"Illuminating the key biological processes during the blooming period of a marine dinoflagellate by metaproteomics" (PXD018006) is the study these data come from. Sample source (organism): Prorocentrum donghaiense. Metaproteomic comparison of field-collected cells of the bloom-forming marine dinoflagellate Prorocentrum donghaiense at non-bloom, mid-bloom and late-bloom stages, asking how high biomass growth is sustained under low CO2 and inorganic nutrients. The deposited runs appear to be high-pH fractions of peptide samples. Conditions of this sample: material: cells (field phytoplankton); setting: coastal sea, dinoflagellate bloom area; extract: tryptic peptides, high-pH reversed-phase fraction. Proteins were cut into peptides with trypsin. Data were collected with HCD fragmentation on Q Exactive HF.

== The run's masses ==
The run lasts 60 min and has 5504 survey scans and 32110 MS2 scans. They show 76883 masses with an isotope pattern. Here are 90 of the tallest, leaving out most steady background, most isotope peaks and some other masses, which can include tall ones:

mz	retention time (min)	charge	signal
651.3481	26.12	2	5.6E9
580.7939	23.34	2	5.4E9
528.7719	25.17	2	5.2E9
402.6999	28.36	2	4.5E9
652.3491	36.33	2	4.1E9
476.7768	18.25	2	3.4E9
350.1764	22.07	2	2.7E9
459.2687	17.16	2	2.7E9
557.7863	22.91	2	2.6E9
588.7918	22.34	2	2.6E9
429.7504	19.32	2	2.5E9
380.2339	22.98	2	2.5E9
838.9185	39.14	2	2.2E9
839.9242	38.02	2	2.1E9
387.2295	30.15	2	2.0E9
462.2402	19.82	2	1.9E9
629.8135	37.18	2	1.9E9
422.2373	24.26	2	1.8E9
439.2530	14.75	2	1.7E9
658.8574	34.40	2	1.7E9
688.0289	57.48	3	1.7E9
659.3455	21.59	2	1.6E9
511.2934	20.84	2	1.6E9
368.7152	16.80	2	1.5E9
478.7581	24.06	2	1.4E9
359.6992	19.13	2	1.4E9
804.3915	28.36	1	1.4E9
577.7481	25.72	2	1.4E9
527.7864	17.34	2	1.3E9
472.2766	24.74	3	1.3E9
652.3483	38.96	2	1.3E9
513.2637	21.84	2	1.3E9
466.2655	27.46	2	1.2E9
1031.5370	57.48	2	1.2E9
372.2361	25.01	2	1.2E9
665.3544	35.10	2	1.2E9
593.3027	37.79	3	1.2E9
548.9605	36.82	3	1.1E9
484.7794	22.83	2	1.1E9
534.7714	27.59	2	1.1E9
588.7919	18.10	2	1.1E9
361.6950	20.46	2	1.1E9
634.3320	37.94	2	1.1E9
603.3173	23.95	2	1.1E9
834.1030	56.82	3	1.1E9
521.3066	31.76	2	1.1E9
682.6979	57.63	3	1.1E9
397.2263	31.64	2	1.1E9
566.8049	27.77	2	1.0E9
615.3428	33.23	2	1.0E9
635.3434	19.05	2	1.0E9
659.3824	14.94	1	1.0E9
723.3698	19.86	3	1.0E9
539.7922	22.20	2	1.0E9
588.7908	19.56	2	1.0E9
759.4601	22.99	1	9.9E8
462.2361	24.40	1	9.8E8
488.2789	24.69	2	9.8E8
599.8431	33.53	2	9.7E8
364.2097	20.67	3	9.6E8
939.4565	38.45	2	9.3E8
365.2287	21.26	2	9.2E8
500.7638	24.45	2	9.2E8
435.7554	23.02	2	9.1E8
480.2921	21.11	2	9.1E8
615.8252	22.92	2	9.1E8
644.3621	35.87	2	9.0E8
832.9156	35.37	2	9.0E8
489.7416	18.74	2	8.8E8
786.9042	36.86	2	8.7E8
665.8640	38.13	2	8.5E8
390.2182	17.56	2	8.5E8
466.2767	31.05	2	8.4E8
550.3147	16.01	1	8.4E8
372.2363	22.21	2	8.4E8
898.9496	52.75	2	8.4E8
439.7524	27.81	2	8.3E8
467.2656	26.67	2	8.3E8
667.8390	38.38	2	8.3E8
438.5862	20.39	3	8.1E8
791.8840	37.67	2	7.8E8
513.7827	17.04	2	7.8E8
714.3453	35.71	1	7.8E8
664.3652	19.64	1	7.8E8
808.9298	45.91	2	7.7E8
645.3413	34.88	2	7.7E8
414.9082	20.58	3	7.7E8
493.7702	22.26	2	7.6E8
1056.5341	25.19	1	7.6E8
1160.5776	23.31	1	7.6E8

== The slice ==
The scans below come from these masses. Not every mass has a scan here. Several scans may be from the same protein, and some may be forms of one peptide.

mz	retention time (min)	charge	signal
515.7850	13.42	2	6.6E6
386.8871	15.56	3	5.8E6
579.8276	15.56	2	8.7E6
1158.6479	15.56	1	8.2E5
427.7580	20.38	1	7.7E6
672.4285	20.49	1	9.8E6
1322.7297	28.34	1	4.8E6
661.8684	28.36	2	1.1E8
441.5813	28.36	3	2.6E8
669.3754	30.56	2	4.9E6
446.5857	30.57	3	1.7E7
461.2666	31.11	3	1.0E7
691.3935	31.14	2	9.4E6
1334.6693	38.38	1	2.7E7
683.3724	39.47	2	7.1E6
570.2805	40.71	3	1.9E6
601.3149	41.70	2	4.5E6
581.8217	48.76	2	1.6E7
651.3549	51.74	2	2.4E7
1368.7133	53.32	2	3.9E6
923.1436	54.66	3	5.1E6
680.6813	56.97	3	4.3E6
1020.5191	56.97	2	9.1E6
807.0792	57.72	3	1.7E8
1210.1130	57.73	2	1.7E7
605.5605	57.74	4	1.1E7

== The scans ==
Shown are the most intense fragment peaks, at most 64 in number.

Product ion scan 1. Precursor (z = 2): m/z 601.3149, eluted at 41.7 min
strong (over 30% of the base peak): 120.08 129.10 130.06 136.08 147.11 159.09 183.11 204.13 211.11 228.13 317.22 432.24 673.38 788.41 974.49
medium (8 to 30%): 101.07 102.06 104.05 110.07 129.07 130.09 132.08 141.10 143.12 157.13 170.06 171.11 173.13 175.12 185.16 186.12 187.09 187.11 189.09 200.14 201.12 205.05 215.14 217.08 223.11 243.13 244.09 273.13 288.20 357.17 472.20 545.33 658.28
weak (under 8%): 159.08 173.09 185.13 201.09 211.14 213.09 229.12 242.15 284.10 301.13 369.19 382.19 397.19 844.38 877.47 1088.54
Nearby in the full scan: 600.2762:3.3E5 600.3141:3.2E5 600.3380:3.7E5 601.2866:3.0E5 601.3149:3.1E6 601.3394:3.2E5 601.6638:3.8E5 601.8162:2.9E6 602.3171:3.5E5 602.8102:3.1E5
Assignments:
147.11	y1 +K
204.13	y2 +G
317.22	y3 +L
432.24	y4 +D
545.33	y5 +L
673.38	y7 +GA
788.41	y8 +D
974.49	y9 +W
1088.54	y10 +N
228.13	b2 +LN
129.10	y1-18
130.09	y1-17
186.12	y2-18
187.11	y2-17
211.11	b2-17
397.19	b3-17
200.14	a2
101.07	GA-28 internal
129.07	GA internal
143.12	LG-28 internal
157.13	AL-28 internal
171.11	LG internal
185.13	AL internal
201.12	LD-28 internal
229.12	LD internal
242.15	GAL internal
244.09	DGA internal
273.13	NW-28 internal
301.13	NW internal
357.17	DGAL internal
159.09	immonium W
Peptide matches:
1. LNWDGALDLGK (confidence 0.99)
Source protein: Glycerate dehydrogenase (PCOR1329_LOCUS23278, A0ABN9RSF5, Prorocentrum cordatum)

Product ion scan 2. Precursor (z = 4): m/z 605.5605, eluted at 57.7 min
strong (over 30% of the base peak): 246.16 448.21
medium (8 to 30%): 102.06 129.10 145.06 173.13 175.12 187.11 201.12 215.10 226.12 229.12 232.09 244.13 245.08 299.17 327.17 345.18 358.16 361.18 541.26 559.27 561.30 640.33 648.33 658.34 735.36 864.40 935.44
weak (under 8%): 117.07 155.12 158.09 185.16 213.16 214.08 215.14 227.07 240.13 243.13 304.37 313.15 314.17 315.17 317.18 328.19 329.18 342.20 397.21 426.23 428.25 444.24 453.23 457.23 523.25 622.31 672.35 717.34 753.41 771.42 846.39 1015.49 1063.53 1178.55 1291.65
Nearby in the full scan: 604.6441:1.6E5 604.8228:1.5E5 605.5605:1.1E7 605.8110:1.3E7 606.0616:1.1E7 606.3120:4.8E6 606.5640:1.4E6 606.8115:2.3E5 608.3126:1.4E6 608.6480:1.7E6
Assignments:
175.12	y1 +R
246.16	y2 +A
361.18	y3 +D
448.21	y4 +S
561.30	y5 +L
648.33	y6 +S
735.36	y7 +S
864.40	y8 +Q[Deamidated]
935.44	y9 +A
1063.53	y10 +K
1178.55	y11 +D
1291.65	y12 +L
145.06	b2 +SG
232.09	b3 +S
345.18	b4 +I
444.24	b5 +V
559.27	b6 +D
658.34	b7 +V
771.42	b8 +L
1015.49	b10 +ED
158.09	y1-17
717.34	y7-18
846.39	y8-18
214.08	b3-18
327.17	b4-18
426.23	b5-18
541.26	b6-18
640.33	b7-18
753.41	b8-18
117.07	a2
317.18	a4
173.13	SI-28 internal
185.16	IV-28 internal
187.11	VD-28 internal
201.12	SI internal
213.16	IV internal
215.10	VD internal
215.14	LE-28 internal
227.07	ED-18 internal
229.12	DL internal
243.13	LE internal
244.13	DK internal
245.08	ED internal
314.17	VDV internal
315.17	DKA internal
328.19	IVD internal
329.18	KAQ[Deamidated] internal
342.20	VLE internal
358.16	LED internal
428.25	LDKA internal
457.23	DVLE internal
102.06	immonium E
Peptide matches:
1. SGSIVDVLEDLLDKAQ[Deamidated]SSLSDAR (confidence 0.98)
Source protein: Uncharacterized protein (PCOR1329_LOCUS85558, A0ABN9YHM8, Prorocentrum cordatum)

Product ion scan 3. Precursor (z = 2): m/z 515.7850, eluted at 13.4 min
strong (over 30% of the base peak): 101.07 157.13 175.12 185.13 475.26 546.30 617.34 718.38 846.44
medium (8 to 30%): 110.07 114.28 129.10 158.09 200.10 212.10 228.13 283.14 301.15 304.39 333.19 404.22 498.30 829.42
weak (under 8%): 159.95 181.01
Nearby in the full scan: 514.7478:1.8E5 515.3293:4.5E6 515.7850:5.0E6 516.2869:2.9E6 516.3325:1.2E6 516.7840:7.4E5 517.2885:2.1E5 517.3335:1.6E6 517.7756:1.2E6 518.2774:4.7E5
Assignments:
175.12	y1 +R
333.19	y3 +SA
404.22	y4 +A
475.26	y5 +A
546.30	y6 +A
617.34	y7 +A
718.38	y8 +T
846.44	y9 +Q
185.13	b2 +LA
158.09	y1-17
829.42	y9-17
157.13	a2
200.10	AQ internal
283.14	AQT-18 internal
301.15	AQT internal
101.07	immonium Q
Peptide matches:
1. LAQTAAAASAR (confidence 0.99)
Source protein: Uncharacterized protein (PCOR1329_LOCUS52341, A0ABN9UWX4, Prorocentrum cordatum)

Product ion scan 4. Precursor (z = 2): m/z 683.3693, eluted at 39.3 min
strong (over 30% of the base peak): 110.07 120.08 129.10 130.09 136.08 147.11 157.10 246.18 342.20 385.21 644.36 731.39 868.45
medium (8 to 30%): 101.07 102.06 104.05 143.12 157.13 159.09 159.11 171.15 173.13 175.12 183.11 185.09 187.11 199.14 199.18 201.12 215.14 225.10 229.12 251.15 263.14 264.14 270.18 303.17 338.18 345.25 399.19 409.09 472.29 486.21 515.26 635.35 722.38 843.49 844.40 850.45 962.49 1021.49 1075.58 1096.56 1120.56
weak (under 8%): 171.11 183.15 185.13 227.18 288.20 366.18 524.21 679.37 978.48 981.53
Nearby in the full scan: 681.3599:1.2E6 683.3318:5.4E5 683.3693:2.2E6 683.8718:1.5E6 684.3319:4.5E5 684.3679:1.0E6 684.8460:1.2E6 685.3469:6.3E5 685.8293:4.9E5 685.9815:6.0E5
Assignments:
147.11	y1 +K
246.18	y2 +V
345.25	y3 +V
644.36	y6 +PSD
731.39	y7 +S
868.45	y8 +H
981.53	y9 +L
1096.56	y10 +D
157.10	b1 +[Carbamyl]-L
270.18	b2 +I
385.21	b3 +D
635.35	b5 +LH
722.38	b6 +S
1021.49	b9 +PSD
1120.56	b10 +V
130.09	y1-17
850.45	y8-18
129.10	a1
171.15	VV-28 internal
185.09	SP internal
199.14	VV internal
201.12	ID-28 internal
225.10	HS internal
229.12	ID internal
251.15	LH internal
338.18	LHS internal
342.20	IDL internal
366.18	DLH internal
399.19	PSDV internal
110.07	immonium H
Peptide matches:
1. [Carbamyl]-LIDLHSPSDVVK (confidence 0.90)
Source protein: Small ribosomal subunit protein uS10 domain-containing protein (PCOR1329_LOCUS51126, A0ABN9US01, Prorocentrum cordatum)

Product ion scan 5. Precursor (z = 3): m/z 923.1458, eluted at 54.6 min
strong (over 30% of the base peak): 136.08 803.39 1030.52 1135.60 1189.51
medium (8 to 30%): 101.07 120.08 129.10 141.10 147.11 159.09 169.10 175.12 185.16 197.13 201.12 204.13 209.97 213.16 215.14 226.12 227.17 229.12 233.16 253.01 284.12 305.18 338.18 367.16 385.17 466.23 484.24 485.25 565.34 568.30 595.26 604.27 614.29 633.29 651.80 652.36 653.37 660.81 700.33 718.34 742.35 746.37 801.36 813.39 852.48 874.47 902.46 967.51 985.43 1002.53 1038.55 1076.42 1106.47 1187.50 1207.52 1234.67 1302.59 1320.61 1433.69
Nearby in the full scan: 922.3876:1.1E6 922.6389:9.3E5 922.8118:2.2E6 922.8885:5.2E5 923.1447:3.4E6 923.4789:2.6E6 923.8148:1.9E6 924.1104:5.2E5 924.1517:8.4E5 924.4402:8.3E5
Assignments:
147.11	y1 +K
204.13	y2 +G
305.18	y3 +T
565.34	y5 +FI
652.36	y6 +S
852.48	y8 +TV
967.51	y9 +D
1038.55	y10 +A
1135.60	y11 +P
568.30	y11^2+
1234.67	y12 +V
229.12	b2 +ID
1106.47	b10
1207.52	b11 +T
604.27	b11^2+
1320.61	b12 +I
660.81	b12^2+
1433.69	b13 +L
129.10	y1-18
1189.51	b11-18
595.26	b11-18^2+
1302.59	b12-18
651.80	b12-18^2+
201.12	a2
141.10	PA-28 internal
169.10	PA internal
185.16	LV-28 internal
197.13	VP internal
213.16	LV internal
215.14	LT internal
227.17	IL internal
284.12	PDA internal
385.17	PADT internal
484.24	PADTV internal
120.08	immonium F
Peptide matches:
1. IDNPDAHDDLTILVVPADTVSFITGK as its M+1 isotope (confidence 0.99)
Source protein: K Homology domain-containing protein (PCOR1329_LOCUS74211, A0ABN9X7S1, Prorocentrum cordatum)

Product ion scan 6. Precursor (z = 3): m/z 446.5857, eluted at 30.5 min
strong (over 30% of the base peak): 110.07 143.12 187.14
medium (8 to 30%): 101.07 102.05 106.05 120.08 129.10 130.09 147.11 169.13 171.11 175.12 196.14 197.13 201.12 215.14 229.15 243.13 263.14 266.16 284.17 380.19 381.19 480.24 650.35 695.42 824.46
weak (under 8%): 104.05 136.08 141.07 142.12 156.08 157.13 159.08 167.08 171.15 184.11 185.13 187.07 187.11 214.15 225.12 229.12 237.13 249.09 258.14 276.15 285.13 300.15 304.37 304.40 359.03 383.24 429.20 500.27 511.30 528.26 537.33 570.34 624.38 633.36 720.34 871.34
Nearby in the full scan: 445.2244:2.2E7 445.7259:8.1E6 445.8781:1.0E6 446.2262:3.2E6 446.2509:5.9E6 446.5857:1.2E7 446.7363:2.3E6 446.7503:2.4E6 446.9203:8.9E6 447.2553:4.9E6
Assignments:
147.11	y1 +K
284.17	y2 +H
383.24	y3 +V
511.30	y4 +Q
624.38	y5 +I
695.42	y6 +A
824.46	y7 +E
215.14	b2 +TL
129.10	y1-18
130.09	y1-17
266.16	y2-18
197.13	b2-18
187.14	a2
300.15	LAD internal
429.20	ADIE internal
101.07	immonium Q
102.05	immonium E
110.07	immonium H
Peptide matches:
1. TLADIEAIQVHK (confidence 0.99)
Source protein: SPX domain-containing protein (PCOR1329_LOCUS18832, A0ABN9RAR4, Prorocentrum cordatum)

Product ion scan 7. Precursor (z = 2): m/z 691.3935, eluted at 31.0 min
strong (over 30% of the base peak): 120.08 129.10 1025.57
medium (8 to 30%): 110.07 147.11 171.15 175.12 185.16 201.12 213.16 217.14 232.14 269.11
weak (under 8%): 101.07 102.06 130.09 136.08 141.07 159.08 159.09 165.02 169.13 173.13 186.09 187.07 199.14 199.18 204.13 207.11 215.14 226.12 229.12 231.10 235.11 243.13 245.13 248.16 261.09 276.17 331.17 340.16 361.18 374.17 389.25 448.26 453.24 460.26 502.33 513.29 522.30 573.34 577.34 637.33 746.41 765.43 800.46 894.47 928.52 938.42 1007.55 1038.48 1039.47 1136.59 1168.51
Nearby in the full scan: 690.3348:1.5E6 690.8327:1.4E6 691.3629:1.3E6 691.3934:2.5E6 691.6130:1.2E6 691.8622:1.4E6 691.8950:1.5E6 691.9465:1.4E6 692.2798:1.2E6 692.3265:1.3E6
Assignments:
175.12	y1 +R
361.18	y3 +DA
460.26	y4 +V
573.34	y5 +L
800.46	y7 +NI
928.52	y8 +Q
1025.57	y9 +P
513.29	y9^2+
577.34	y10^2+ +K
229.12	b2 +DI
201.12	a2
340.16	PQN internal
453.24	PQNI internal
101.07	immonium Q
Peptide matches:
1. DIKPQNILVDAR (confidence 0.99)
Source protein: Protein kinase domain-containing protein (PCOR1329_LOCUS23009, A0ABN9RXM2, Prorocentrum cordatum)

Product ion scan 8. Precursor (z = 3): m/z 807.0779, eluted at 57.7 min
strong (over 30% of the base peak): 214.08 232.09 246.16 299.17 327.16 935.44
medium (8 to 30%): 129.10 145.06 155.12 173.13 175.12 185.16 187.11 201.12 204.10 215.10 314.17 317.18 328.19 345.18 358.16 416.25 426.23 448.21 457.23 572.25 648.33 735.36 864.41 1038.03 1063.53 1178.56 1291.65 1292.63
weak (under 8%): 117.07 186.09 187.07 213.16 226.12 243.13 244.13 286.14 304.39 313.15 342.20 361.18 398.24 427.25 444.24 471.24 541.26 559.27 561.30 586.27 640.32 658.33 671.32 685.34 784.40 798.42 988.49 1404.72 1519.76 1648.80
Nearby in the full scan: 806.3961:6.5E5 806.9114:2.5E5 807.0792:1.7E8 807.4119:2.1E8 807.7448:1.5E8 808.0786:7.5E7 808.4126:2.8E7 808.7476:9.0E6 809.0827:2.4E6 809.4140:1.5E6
The same neutral mass as scan 2, at another charge and at about the same time. The peaks in common include that scan's y5, y6, y7, y8, y9, y10, y11 and y12.
Assignments:
175.12	y1 +R
246.16	y2 +A
361.18	y3 +D
448.21	y4 +S
561.30	y5 +L
648.33	y6 +S
735.36	y7 +S
864.41	y8 +Q[Deamidated]
935.44	y9 +A
1063.53	y10 +K
1178.56	y11 +D
1291.65	y12 +L
1404.72	y13 +L
1519.76	y14 +D
1648.80	y15 +E
988.49	y18^2+ +DVL
1038.03	y19^2+ +V
145.06	b2 +SG
232.09	b3 +S
345.18	b4 +I
444.24	b5 +V
559.27	b6 +D
658.33	b7 +V
214.08	b3-18
327.16	b4-18
426.23	b5-18
541.26	b6-18
640.32	b7-18
117.07	a2
204.10	a3
317.18	a4
416.25	a5
173.13	SI-28 internal
185.16	IV-28 internal
187.07	DA internal
187.11	VD-28 internal
201.12	SI internal
213.16	IV internal
215.10	VD internal
243.13	LE internal
244.13	DK internal
314.17	VDV internal
328.19	IVD internal
342.20	VLE internal
358.16	LED internal
427.25	IVDV internal
457.23	DVLE internal
471.24	LEDL internal
Peptide matches:
1. SGSIVDVLEDLLDKAQ[Deamidated]SSLSDAR (confidence 0.99)
Source protein: Uncharacterized protein (PCOR1329_LOCUS85558, A0ABN9YHM8, Prorocentrum cordatum)

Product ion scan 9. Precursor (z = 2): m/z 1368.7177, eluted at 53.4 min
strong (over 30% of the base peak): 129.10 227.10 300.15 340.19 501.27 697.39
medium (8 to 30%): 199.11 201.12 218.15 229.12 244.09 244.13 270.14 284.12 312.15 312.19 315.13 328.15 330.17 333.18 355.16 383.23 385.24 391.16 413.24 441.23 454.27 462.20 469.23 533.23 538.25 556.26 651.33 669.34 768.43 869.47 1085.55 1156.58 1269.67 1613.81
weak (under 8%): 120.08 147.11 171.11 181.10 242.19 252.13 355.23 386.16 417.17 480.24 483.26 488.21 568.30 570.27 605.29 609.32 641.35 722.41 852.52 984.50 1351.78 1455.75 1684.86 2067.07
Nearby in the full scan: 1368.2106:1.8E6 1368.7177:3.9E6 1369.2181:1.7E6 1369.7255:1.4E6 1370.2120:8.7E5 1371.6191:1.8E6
Assignments:
147.11	y1 +K
218.15	y2 +A
333.18	y3 +D
501.27	y5 +PA
697.39	y7 +PV
768.43	y8 +A
869.47	y9 +T
984.50	y10 +D
1085.55	y11 +T
1156.58	y12 +A
1269.67	y13 +L
1455.75	y14 +W
1613.81	y16 +GT
1684.86	y17 +A
2067.07	y21
229.12	b2 +Q[Deamidated]V
330.17	b3 +T
129.10	y1-18
483.26	y5-18
312.15	b3-18
538.25	b5-17
651.33	b6-17
201.12	a2
252.13	PTA-18 internal
270.14	PTA internal
284.12	PAD internal
312.19	LPT internal
355.16	PADA internal
454.27	PTALA internal
480.24	PVPAD internal
Peptide matches:
1. Q[Deamidated]VTPQLPTALAGTWLATDTAPVPADAK as its M+2 isotope (confidence 0.90)
Source protein: Diphosphate--fructose-6-phosphate 1-phosphotransferase (PCOR1329_LOCUS67970, A0ABN9WJH3, Prorocentrum cordatum)

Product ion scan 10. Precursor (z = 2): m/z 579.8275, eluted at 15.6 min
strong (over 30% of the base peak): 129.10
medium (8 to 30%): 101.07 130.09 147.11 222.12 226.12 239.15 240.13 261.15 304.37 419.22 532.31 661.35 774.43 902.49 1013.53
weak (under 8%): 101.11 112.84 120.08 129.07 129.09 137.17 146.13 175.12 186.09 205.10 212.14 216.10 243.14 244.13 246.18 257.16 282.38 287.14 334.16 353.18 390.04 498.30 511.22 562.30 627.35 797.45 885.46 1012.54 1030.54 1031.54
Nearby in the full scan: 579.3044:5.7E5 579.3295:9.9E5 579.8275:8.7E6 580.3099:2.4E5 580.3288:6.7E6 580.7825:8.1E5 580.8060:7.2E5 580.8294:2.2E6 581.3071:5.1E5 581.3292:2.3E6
Assignments:
147.11	y1 +K
261.15	y2 +N
419.22	y4 +GT
532.31	y5 +I
661.35	y6 +E
774.43	y7 +I
902.49	y8 +Q
1030.54	y9 +Q
257.16	b2 +KQ
498.30	b4 +QI
627.35	b5 +E
797.45	b7 +IG
1012.54	b9 +TN
129.10	y1-18
130.09	y1-17
244.13	y2-17
885.46	y8-17
1013.53	y9-17
239.15	b2-18
240.13	b2-17
101.11	a1
216.10	TN internal
101.07	immonium Q
1031.54	y9 isotope
Peptide matches:
1. KQQIEIGTNK (confidence 0.99)
Source protein: Signal recognition particle subunit SRP72 (PCOR1329_LOCUS83346, A0ABN9Y7X1, Prorocentrum cordatum)

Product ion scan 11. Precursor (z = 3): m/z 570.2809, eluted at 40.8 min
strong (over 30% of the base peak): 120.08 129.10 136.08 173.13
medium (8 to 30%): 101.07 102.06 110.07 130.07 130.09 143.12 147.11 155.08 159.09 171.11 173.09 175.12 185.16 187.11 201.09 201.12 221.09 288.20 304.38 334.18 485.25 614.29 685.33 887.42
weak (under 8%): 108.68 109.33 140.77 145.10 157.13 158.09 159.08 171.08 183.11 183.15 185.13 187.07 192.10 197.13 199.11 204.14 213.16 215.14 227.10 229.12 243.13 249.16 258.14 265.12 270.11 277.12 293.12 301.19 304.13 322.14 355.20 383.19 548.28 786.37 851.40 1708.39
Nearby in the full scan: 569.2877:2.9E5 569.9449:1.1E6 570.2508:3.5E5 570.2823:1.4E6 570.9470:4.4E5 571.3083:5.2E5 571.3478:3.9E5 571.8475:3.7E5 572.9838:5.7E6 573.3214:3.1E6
Assignments:
175.12	y1 +R
485.25	y3 +YF
243.13	y3^2+
614.29	y4 +E
685.33	y5 +A
786.37	y6 +T
887.42	y7 +T
201.09	b2 +EA
158.09	y1-17
270.11	b3-18
383.19	b4-18
102.06	a1
173.09	a2
159.08	AS internal
173.13	SI-28 internal
183.11	SI-18 internal
201.12	SI internal
258.14	TGV internal
265.12	YT internal
304.13	YTG-18 internal
322.14	YTG internal
120.08	immonium F
136.08	immonium Y
Peptide matches:
1. EASIYTGVTTAEYFR as its M+1 isotope (confidence 0.99)
Source protein: ATPase F1/V1/A1 complex alpha/beta subunit nucleotide-binding domain-containing protein (PMIC02512_LOCUS1129, A0A7S2X3V9, Prorocentrum micans)

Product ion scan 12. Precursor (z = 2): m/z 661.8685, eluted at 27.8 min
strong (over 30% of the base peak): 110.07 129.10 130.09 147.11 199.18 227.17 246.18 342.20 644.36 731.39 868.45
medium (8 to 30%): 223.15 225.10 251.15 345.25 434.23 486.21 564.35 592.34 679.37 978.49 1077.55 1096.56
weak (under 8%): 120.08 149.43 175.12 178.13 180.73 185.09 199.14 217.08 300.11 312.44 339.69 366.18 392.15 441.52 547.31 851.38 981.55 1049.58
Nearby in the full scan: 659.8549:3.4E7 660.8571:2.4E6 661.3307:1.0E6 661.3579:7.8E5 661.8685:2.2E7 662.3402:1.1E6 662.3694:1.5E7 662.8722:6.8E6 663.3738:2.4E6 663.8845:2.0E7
Relative to scan 4, this peptide measures about 43.00 Da lighter. Recurring here: scan 4's y1, y2, y3, y6, y7, y8 and y10. Shifted by that mass: that scan's b2 to 227.17, b3 to 342.20, b5 to 592.34, b6 to 679.37, b9 to 978.49.
Assignments:
147.11	y1 +K
246.18	y2 +V
345.25	y3 +V
644.36	y6 +PSD
731.39	y7 +S
868.45	y8 +H
1096.56	y10 +DL
227.17	b2 +LI
342.20	b3 +D
592.34	b5 +LH
679.37	b6 +S
978.49	b9 +PSD
1077.55	b10 +V
129.10	y1-18
130.09	y1-17
199.18	a2
564.35	a5
185.09	SP internal
199.14	VV internal
223.15	LH-28 internal
225.10	HS internal
251.15	LH internal
366.18	DLH internal
110.07	immonium H
Peptide matches:
1. LIDLHSPSDVVK (confidence 0.99)
Source protein: Small ribosomal subunit protein uS10 domain-containing protein (PCOR1329_LOCUS51126, A0ABN9US01, Prorocentrum cordatum)

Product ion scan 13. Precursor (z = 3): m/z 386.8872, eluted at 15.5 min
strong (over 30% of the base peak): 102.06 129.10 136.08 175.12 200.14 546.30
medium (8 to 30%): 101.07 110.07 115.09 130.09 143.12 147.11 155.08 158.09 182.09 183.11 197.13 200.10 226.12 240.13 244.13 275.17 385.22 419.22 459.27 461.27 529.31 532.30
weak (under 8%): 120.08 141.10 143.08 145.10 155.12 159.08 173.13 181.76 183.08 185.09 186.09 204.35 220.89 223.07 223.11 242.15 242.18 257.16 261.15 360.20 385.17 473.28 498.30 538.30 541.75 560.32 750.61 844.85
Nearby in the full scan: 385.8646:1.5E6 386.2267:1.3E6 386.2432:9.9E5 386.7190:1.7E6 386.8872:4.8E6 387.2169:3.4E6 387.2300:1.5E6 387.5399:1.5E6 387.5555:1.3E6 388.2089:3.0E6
Same neutral mass as scan 10, at another charge and at about the same time. The peaks in common include that scan's b2, b4, y1, y2, y4 and y5.
Assignments:
147.11	y1 +K
261.15	y2 +N
419.22	y4 +GT
532.30	y5 +I
257.16	b2 +KQ
385.22	b3 +Q
498.30	b4 +I
129.10	y1-18
130.09	y1-17
244.13	y2-17
240.13	b2-17
120.08	b2-18^2+
101.07	immonium Q
102.06	immonium E
Peptide matches:
1. KQQIEIGTNK (confidence 0.99)
Source protein: Signal recognition particle subunit SRP72 (PCOR1329_LOCUS83346, A0ABN9Y7X1, Prorocentrum cordatum)

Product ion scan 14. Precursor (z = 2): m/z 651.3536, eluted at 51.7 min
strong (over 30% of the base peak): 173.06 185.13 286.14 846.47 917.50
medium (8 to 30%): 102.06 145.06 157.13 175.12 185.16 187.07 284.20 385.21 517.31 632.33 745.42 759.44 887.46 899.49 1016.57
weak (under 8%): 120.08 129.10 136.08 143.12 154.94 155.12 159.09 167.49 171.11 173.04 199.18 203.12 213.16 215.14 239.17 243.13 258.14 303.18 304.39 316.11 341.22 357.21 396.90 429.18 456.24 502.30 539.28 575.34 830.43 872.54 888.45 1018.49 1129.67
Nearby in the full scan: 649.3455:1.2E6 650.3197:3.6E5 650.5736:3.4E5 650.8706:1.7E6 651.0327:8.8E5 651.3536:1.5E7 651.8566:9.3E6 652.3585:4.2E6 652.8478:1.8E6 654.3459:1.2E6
Assignments:
175.12	y1 +R
303.18	y2 +Q
517.31	y4 +TL
632.33	y5 +D
745.42	y6 +I
846.47	y7 +T
917.50	y8 +A
1016.57	y9 +V
173.06	b1 +[Carbamyl]-E
286.14	b2 +L
385.21	b3 +V
456.24	b4 +A
899.49	y8-18
539.28	b5-18
145.06	a1
258.14	a2
357.21	a3
143.12	VA-28 internal
171.11	VA internal
185.16	LV-28 internal
213.16	LV internal
215.14	TI internal
284.20	LVA internal
102.06	immonium E
Peptide matches:
1. [Carbamyl]-ELVATIDTLQR (confidence 0.90)
Source protein: Uncharacterized protein (PCOR1329_LOCUS85558, A0ABN9YHM8, Prorocentrum cordatum)

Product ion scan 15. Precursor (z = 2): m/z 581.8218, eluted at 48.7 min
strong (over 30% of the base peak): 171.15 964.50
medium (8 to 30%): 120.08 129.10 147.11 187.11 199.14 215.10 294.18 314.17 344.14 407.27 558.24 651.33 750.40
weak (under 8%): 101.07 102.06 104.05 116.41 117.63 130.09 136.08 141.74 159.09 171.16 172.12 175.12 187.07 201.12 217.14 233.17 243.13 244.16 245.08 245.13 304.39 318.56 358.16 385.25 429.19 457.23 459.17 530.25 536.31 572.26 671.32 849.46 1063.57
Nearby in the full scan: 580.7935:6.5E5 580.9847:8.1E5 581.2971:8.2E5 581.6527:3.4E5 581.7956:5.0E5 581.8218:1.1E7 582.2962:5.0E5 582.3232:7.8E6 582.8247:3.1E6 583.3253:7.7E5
Assignments:
147.11	y1 +K
294.18	y2 +F
407.27	y3 +L
536.31	y4 +E
651.33	y5 +D
750.40	y6 +V
849.46	y7 +V
964.50	y8 +D
1063.57	y9 +V
199.14	b2 +VV
314.17	b3 +D
129.10	y1-18
130.09	y1-17
171.15	a2
187.11	VD-28 internal
215.10	VD internal
243.13	EL internal
245.08	DE internal
344.14	VDE internal
358.16	DEL internal
457.23	VDEL internal
102.06	immonium E
120.08	immonium F
Peptide matches:
1. VVDVVDELFK (confidence 0.99)
Source protein: Rhodanese domain-containing protein (PCOR1329_LOCUS44107, A0ABN9U0G5, Prorocentrum cordatum)

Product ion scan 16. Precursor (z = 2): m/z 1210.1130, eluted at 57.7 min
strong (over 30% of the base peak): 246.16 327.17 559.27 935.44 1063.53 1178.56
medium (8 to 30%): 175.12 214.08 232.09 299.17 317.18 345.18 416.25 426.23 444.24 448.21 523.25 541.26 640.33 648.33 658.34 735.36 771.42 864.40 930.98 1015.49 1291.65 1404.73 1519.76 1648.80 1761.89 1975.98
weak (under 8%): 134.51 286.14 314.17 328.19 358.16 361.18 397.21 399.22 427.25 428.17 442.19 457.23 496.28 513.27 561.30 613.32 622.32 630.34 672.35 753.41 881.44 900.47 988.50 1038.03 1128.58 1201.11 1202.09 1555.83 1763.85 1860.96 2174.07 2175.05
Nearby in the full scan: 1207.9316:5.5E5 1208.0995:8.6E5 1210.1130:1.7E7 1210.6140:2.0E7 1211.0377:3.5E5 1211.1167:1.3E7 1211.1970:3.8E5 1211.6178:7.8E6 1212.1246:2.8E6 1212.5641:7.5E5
Same neutral mass as scan 8, in a different charge state and at about the same time. Shared peaks include that scan's y10, y11, y12, y13, y14, y15, y18^2+ and y19^2+.
Assignments:
175.12	y1 +R
246.16	y2 +A
361.18	y3 +D
448.21	y4 +S
561.30	y5 +L
648.33	y6 +S
735.36	y7 +S
864.40	y8 +Q[Deamidated]
935.44	y9 +A
1063.53	y10 +K
1178.56	y11 +D
1291.65	y12 +L
1404.73	y13 +L
1519.76	y14 +D
1648.80	y15 +E
1761.89	y16 +L
881.44	y16^2+
1860.96	y17 +V
930.98	y17^2+
1975.98	y18 +D
988.50	y18^2+
1038.03	y19^2+ +V
232.09	b3 +SGS
345.18	b4 +I
444.24	b5 +V
559.27	b6 +D
658.34	b7 +V
771.42	b8 +L
900.47	b9 +E
1015.49	b10 +D
1128.58	b11 +L
1555.83	b15
2174.07	b21
214.08	b3-18
327.17	b4-18
426.23	b5-18
541.26	b6-18
640.33	b7-18
753.41	b8-18
317.18	a4
416.25	a5
630.34	a7
1201.11	prec-18^2+
314.17	VDV internal
328.19	IVD internal
358.16	LED internal
427.25	IVDV internal
457.23	DVLE internal
Peptide matches:
1. SGSIVDVLEDLLDKAQ[Deamidated]SSLSDAR (confidence 0.99)
Source protein: Uncharacterized protein (PCOR1329_LOCUS85558, A0ABN9YHM8, Prorocentrum cordatum)

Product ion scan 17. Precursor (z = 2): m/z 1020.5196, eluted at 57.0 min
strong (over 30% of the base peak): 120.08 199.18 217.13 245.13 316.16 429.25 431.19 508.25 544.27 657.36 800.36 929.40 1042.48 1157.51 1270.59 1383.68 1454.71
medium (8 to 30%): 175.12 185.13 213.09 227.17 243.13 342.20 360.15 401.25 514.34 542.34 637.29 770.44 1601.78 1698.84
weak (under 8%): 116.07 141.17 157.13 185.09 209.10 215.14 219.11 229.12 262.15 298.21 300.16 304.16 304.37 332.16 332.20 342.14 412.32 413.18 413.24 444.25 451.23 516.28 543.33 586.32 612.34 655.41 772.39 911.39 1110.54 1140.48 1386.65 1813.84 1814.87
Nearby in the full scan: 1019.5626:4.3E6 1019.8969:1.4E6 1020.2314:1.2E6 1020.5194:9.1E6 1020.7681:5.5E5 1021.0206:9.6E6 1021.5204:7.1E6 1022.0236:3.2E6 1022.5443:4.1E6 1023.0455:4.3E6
Assignments:
175.12	y1 +R
304.16	y2 +E
451.23	y3 +F
508.25	y4 +G
637.29	y5 +E
800.36	y6 +Y
929.40	y7 +E
1042.48	y8 +L
1157.51	y9 +D
1270.59	y10 +L
1383.68	y11 +L
1454.71	y12 +A
1601.78	y13 +F
1698.84	y14 +P
227.17	b2 +LL
342.20	b3 +D
586.32	b5 +PF
657.36	b6 +A
770.44	b7 +L
911.39	y7-18
1140.48	y9-17
199.18	a2
157.13	AL-28 internal
185.09	DP-28 internal
185.13	AL internal
213.09	DP internal
215.14	LE-28 internal
217.13	PF-28 internal
219.11	FA internal
229.12	LD internal
243.13	LE internal
245.13	PF internal
298.21	ALL internal
316.16	PFA internal
332.20	FAL internal
360.15	DPF internal
413.24	ALLD internal
429.25	PFAL internal
431.19	DPFA internal
120.08	immonium F
Peptide matches:
1. LLDPFALLDLEYEGFER (confidence 0.99)
Source protein: SPX domain-containing protein (PCOR1329_LOCUS18832, A0ABN9RAR4, Prorocentrum cordatum)

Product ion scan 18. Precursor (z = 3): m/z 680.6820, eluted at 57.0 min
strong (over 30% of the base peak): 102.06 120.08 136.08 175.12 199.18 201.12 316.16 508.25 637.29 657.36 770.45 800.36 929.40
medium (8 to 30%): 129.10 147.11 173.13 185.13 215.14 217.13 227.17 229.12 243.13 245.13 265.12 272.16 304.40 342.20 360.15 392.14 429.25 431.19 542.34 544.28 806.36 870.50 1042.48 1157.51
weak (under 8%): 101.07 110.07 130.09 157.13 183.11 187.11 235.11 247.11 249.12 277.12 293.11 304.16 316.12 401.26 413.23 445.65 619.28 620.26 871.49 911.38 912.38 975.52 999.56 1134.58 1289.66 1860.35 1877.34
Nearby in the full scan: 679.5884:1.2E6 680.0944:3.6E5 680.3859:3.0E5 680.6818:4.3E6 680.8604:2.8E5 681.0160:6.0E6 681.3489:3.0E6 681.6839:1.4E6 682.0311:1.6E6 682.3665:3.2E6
The same neutral mass as scan 17, at another charge and at about the same time. Recurring here: that scan's y1, y2, y4, y5, y6, y7, y8 and y9.
Assignments:
175.12	y1 +R
304.16	y2 +E
508.25	y4 +GF
637.29	y5 +E
800.36	y6 +Y
929.40	y7 +E
1042.48	y8 +L
1157.51	y9 +D
227.17	b2 +LL
342.20	b3 +D
657.36	b6 +PFA
770.45	b7 +L
619.28	y5-18
620.26	y5-17
911.38	y7-18
199.18	a2
157.13	AL-28 internal
185.13	AL internal
201.12	LD-28 internal
215.14	LE-28 internal
217.13	PF-28 internal
229.12	LD internal
243.13	LE internal
245.13	PF internal
249.12	FE-28 internal
265.12	EY-28 internal
277.12	FE internal
293.11	EY internal
316.16	PFA internal
360.15	DPF internal
429.25	PFAL internal
431.19	DPFA internal
542.34	PFALL internal
102.06	immonium E
120.08	immonium F
136.08	immonium Y
912.38	y7-18 isotope
Peptide matches:
1. LLDPFALLDLEYEGFER (confidence 0.99)
Source protein: SPX domain-containing protein (PCOR1329_LOCUS18832, A0ABN9RAR4, Prorocentrum cordatum)

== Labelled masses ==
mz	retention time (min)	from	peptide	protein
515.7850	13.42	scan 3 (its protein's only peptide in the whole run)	LAQTAAAASAR	Uncharacterized protein (A0ABN9UWX4) (rests on one peptide)
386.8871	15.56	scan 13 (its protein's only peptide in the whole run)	KQQIEIGTNK	Signal recognition particle subunit SRP72 (A0ABN9Y7X1) (rests on one peptide)
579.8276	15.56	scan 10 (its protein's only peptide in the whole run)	KQQIEIGTNK	Signal recognition particle subunit SRP72 (A0ABN9Y7X1) (rests on one peptide)
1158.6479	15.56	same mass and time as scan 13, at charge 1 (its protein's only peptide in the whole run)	KQQIEIGTNK	Signal recognition particle subunit SRP72 (A0ABN9Y7X1) (rests on one peptide)
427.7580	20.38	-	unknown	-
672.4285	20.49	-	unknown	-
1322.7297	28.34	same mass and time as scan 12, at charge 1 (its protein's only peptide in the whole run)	LIDLHSPSDVVK	Small ribosomal subunit protein uS10 domain-containing protein (A0ABN9US01) (rests on one peptide)
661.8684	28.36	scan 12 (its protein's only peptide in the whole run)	LIDLHSPSDVVK	Small ribosomal subunit protein uS10 domain-containing protein (A0ABN9US01) (rests on one peptide)
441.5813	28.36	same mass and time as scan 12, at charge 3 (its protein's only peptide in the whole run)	LIDLHSPSDVVK	Small ribosomal subunit protein uS10 domain-containing protein (A0ABN9US01) (rests on one peptide)
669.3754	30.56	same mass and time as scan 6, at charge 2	TLADIEAIQVHK	SPX domain-containing protein (A0ABN9RAR4)
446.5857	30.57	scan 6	TLADIEAIQVHK	SPX domain-containing protein (A0ABN9RAR4)
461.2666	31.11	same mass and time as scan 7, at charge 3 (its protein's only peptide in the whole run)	DIKPQNILVDAR	Protein kinase domain-containing protein (A0ABN9RXM2) (rests on one peptide)
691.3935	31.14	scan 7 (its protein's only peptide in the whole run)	DIKPQNILVDAR	Protein kinase domain-containing protein (A0ABN9RXM2) (rests on one peptide)
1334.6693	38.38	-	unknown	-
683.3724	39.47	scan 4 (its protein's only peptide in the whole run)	[Carbamyl]-LIDLHSPSDVVK	Small ribosomal subunit protein uS10 domain-containing protein (A0ABN9US01) (rests on one peptide)
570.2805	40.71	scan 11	EASIYTGVTTAEYFR as its M+1 isotope	ATPase F1/V1/A1 complex alpha/beta subunit nucleotide-binding domain-containing protein (A0A7S2X3V9)
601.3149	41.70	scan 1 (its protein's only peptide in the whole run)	LNWDGALDLGK	Glycerate dehydrogenase (A0ABN9RSF5) (rests on one peptide)
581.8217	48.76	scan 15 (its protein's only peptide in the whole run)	VVDVVDELFK	Rhodanese domain-containing protein (A0ABN9U0G5) (rests on one peptide)
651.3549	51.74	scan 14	[Carbamyl]-ELVATIDTLQR	Uncharacterized protein (A0ABN9YHM8)
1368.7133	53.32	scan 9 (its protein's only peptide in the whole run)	Q[Deamidated]VTPQLPTALAGTWLATDTAPVPADAK as its M+2 isotope	Diphosphate--fructose-6-phosphate 1-phosphotransferase (A0ABN9WJH3) (rests on one peptide)
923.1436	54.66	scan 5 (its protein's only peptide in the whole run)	IDNPDAHDDLTILVVPADTVSFITGK as its M+1 isotope	K Homology domain-containing protein (A0ABN9X7S1) (rests on one peptide)
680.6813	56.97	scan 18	LLDPFALLDLEYEGFER	SPX domain-containing protein (A0ABN9RAR4)
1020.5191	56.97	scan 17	LLDPFALLDLEYEGFER	SPX domain-containing protein (A0ABN9RAR4)
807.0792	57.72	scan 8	SGSIVDVLEDLLDKAQ[Deamidated]SSLSDAR	Uncharacterized protein (A0ABN9YHM8)
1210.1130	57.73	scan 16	SGSIVDVLEDLLDKAQ[Deamidated]SSLSDAR	Uncharacterized protein (A0ABN9YHM8)
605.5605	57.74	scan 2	SGSIVDVLEDLLDKAQ[Deamidated]SSLSDAR	Uncharacterized protein (A0ABN9YHM8)

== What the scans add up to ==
- Scans 2, 8, 14 and 16: 2 peptides of Uncharacterized protein (PCOR1329_LOCUS85558, A0ABN9YHM8, Prorocentrum cordatum). These scans cover residues 128-138 and 212-234 of its 660 residues.
- Scans 6, 17 and 18: 2 peptides of SPX domain-containing protein (PCOR1329_LOCUS18832, A0ABN9RAR4, Prorocentrum cordatum). These scans cover residues 777-793 and 1010-1021 of its 1225 residues.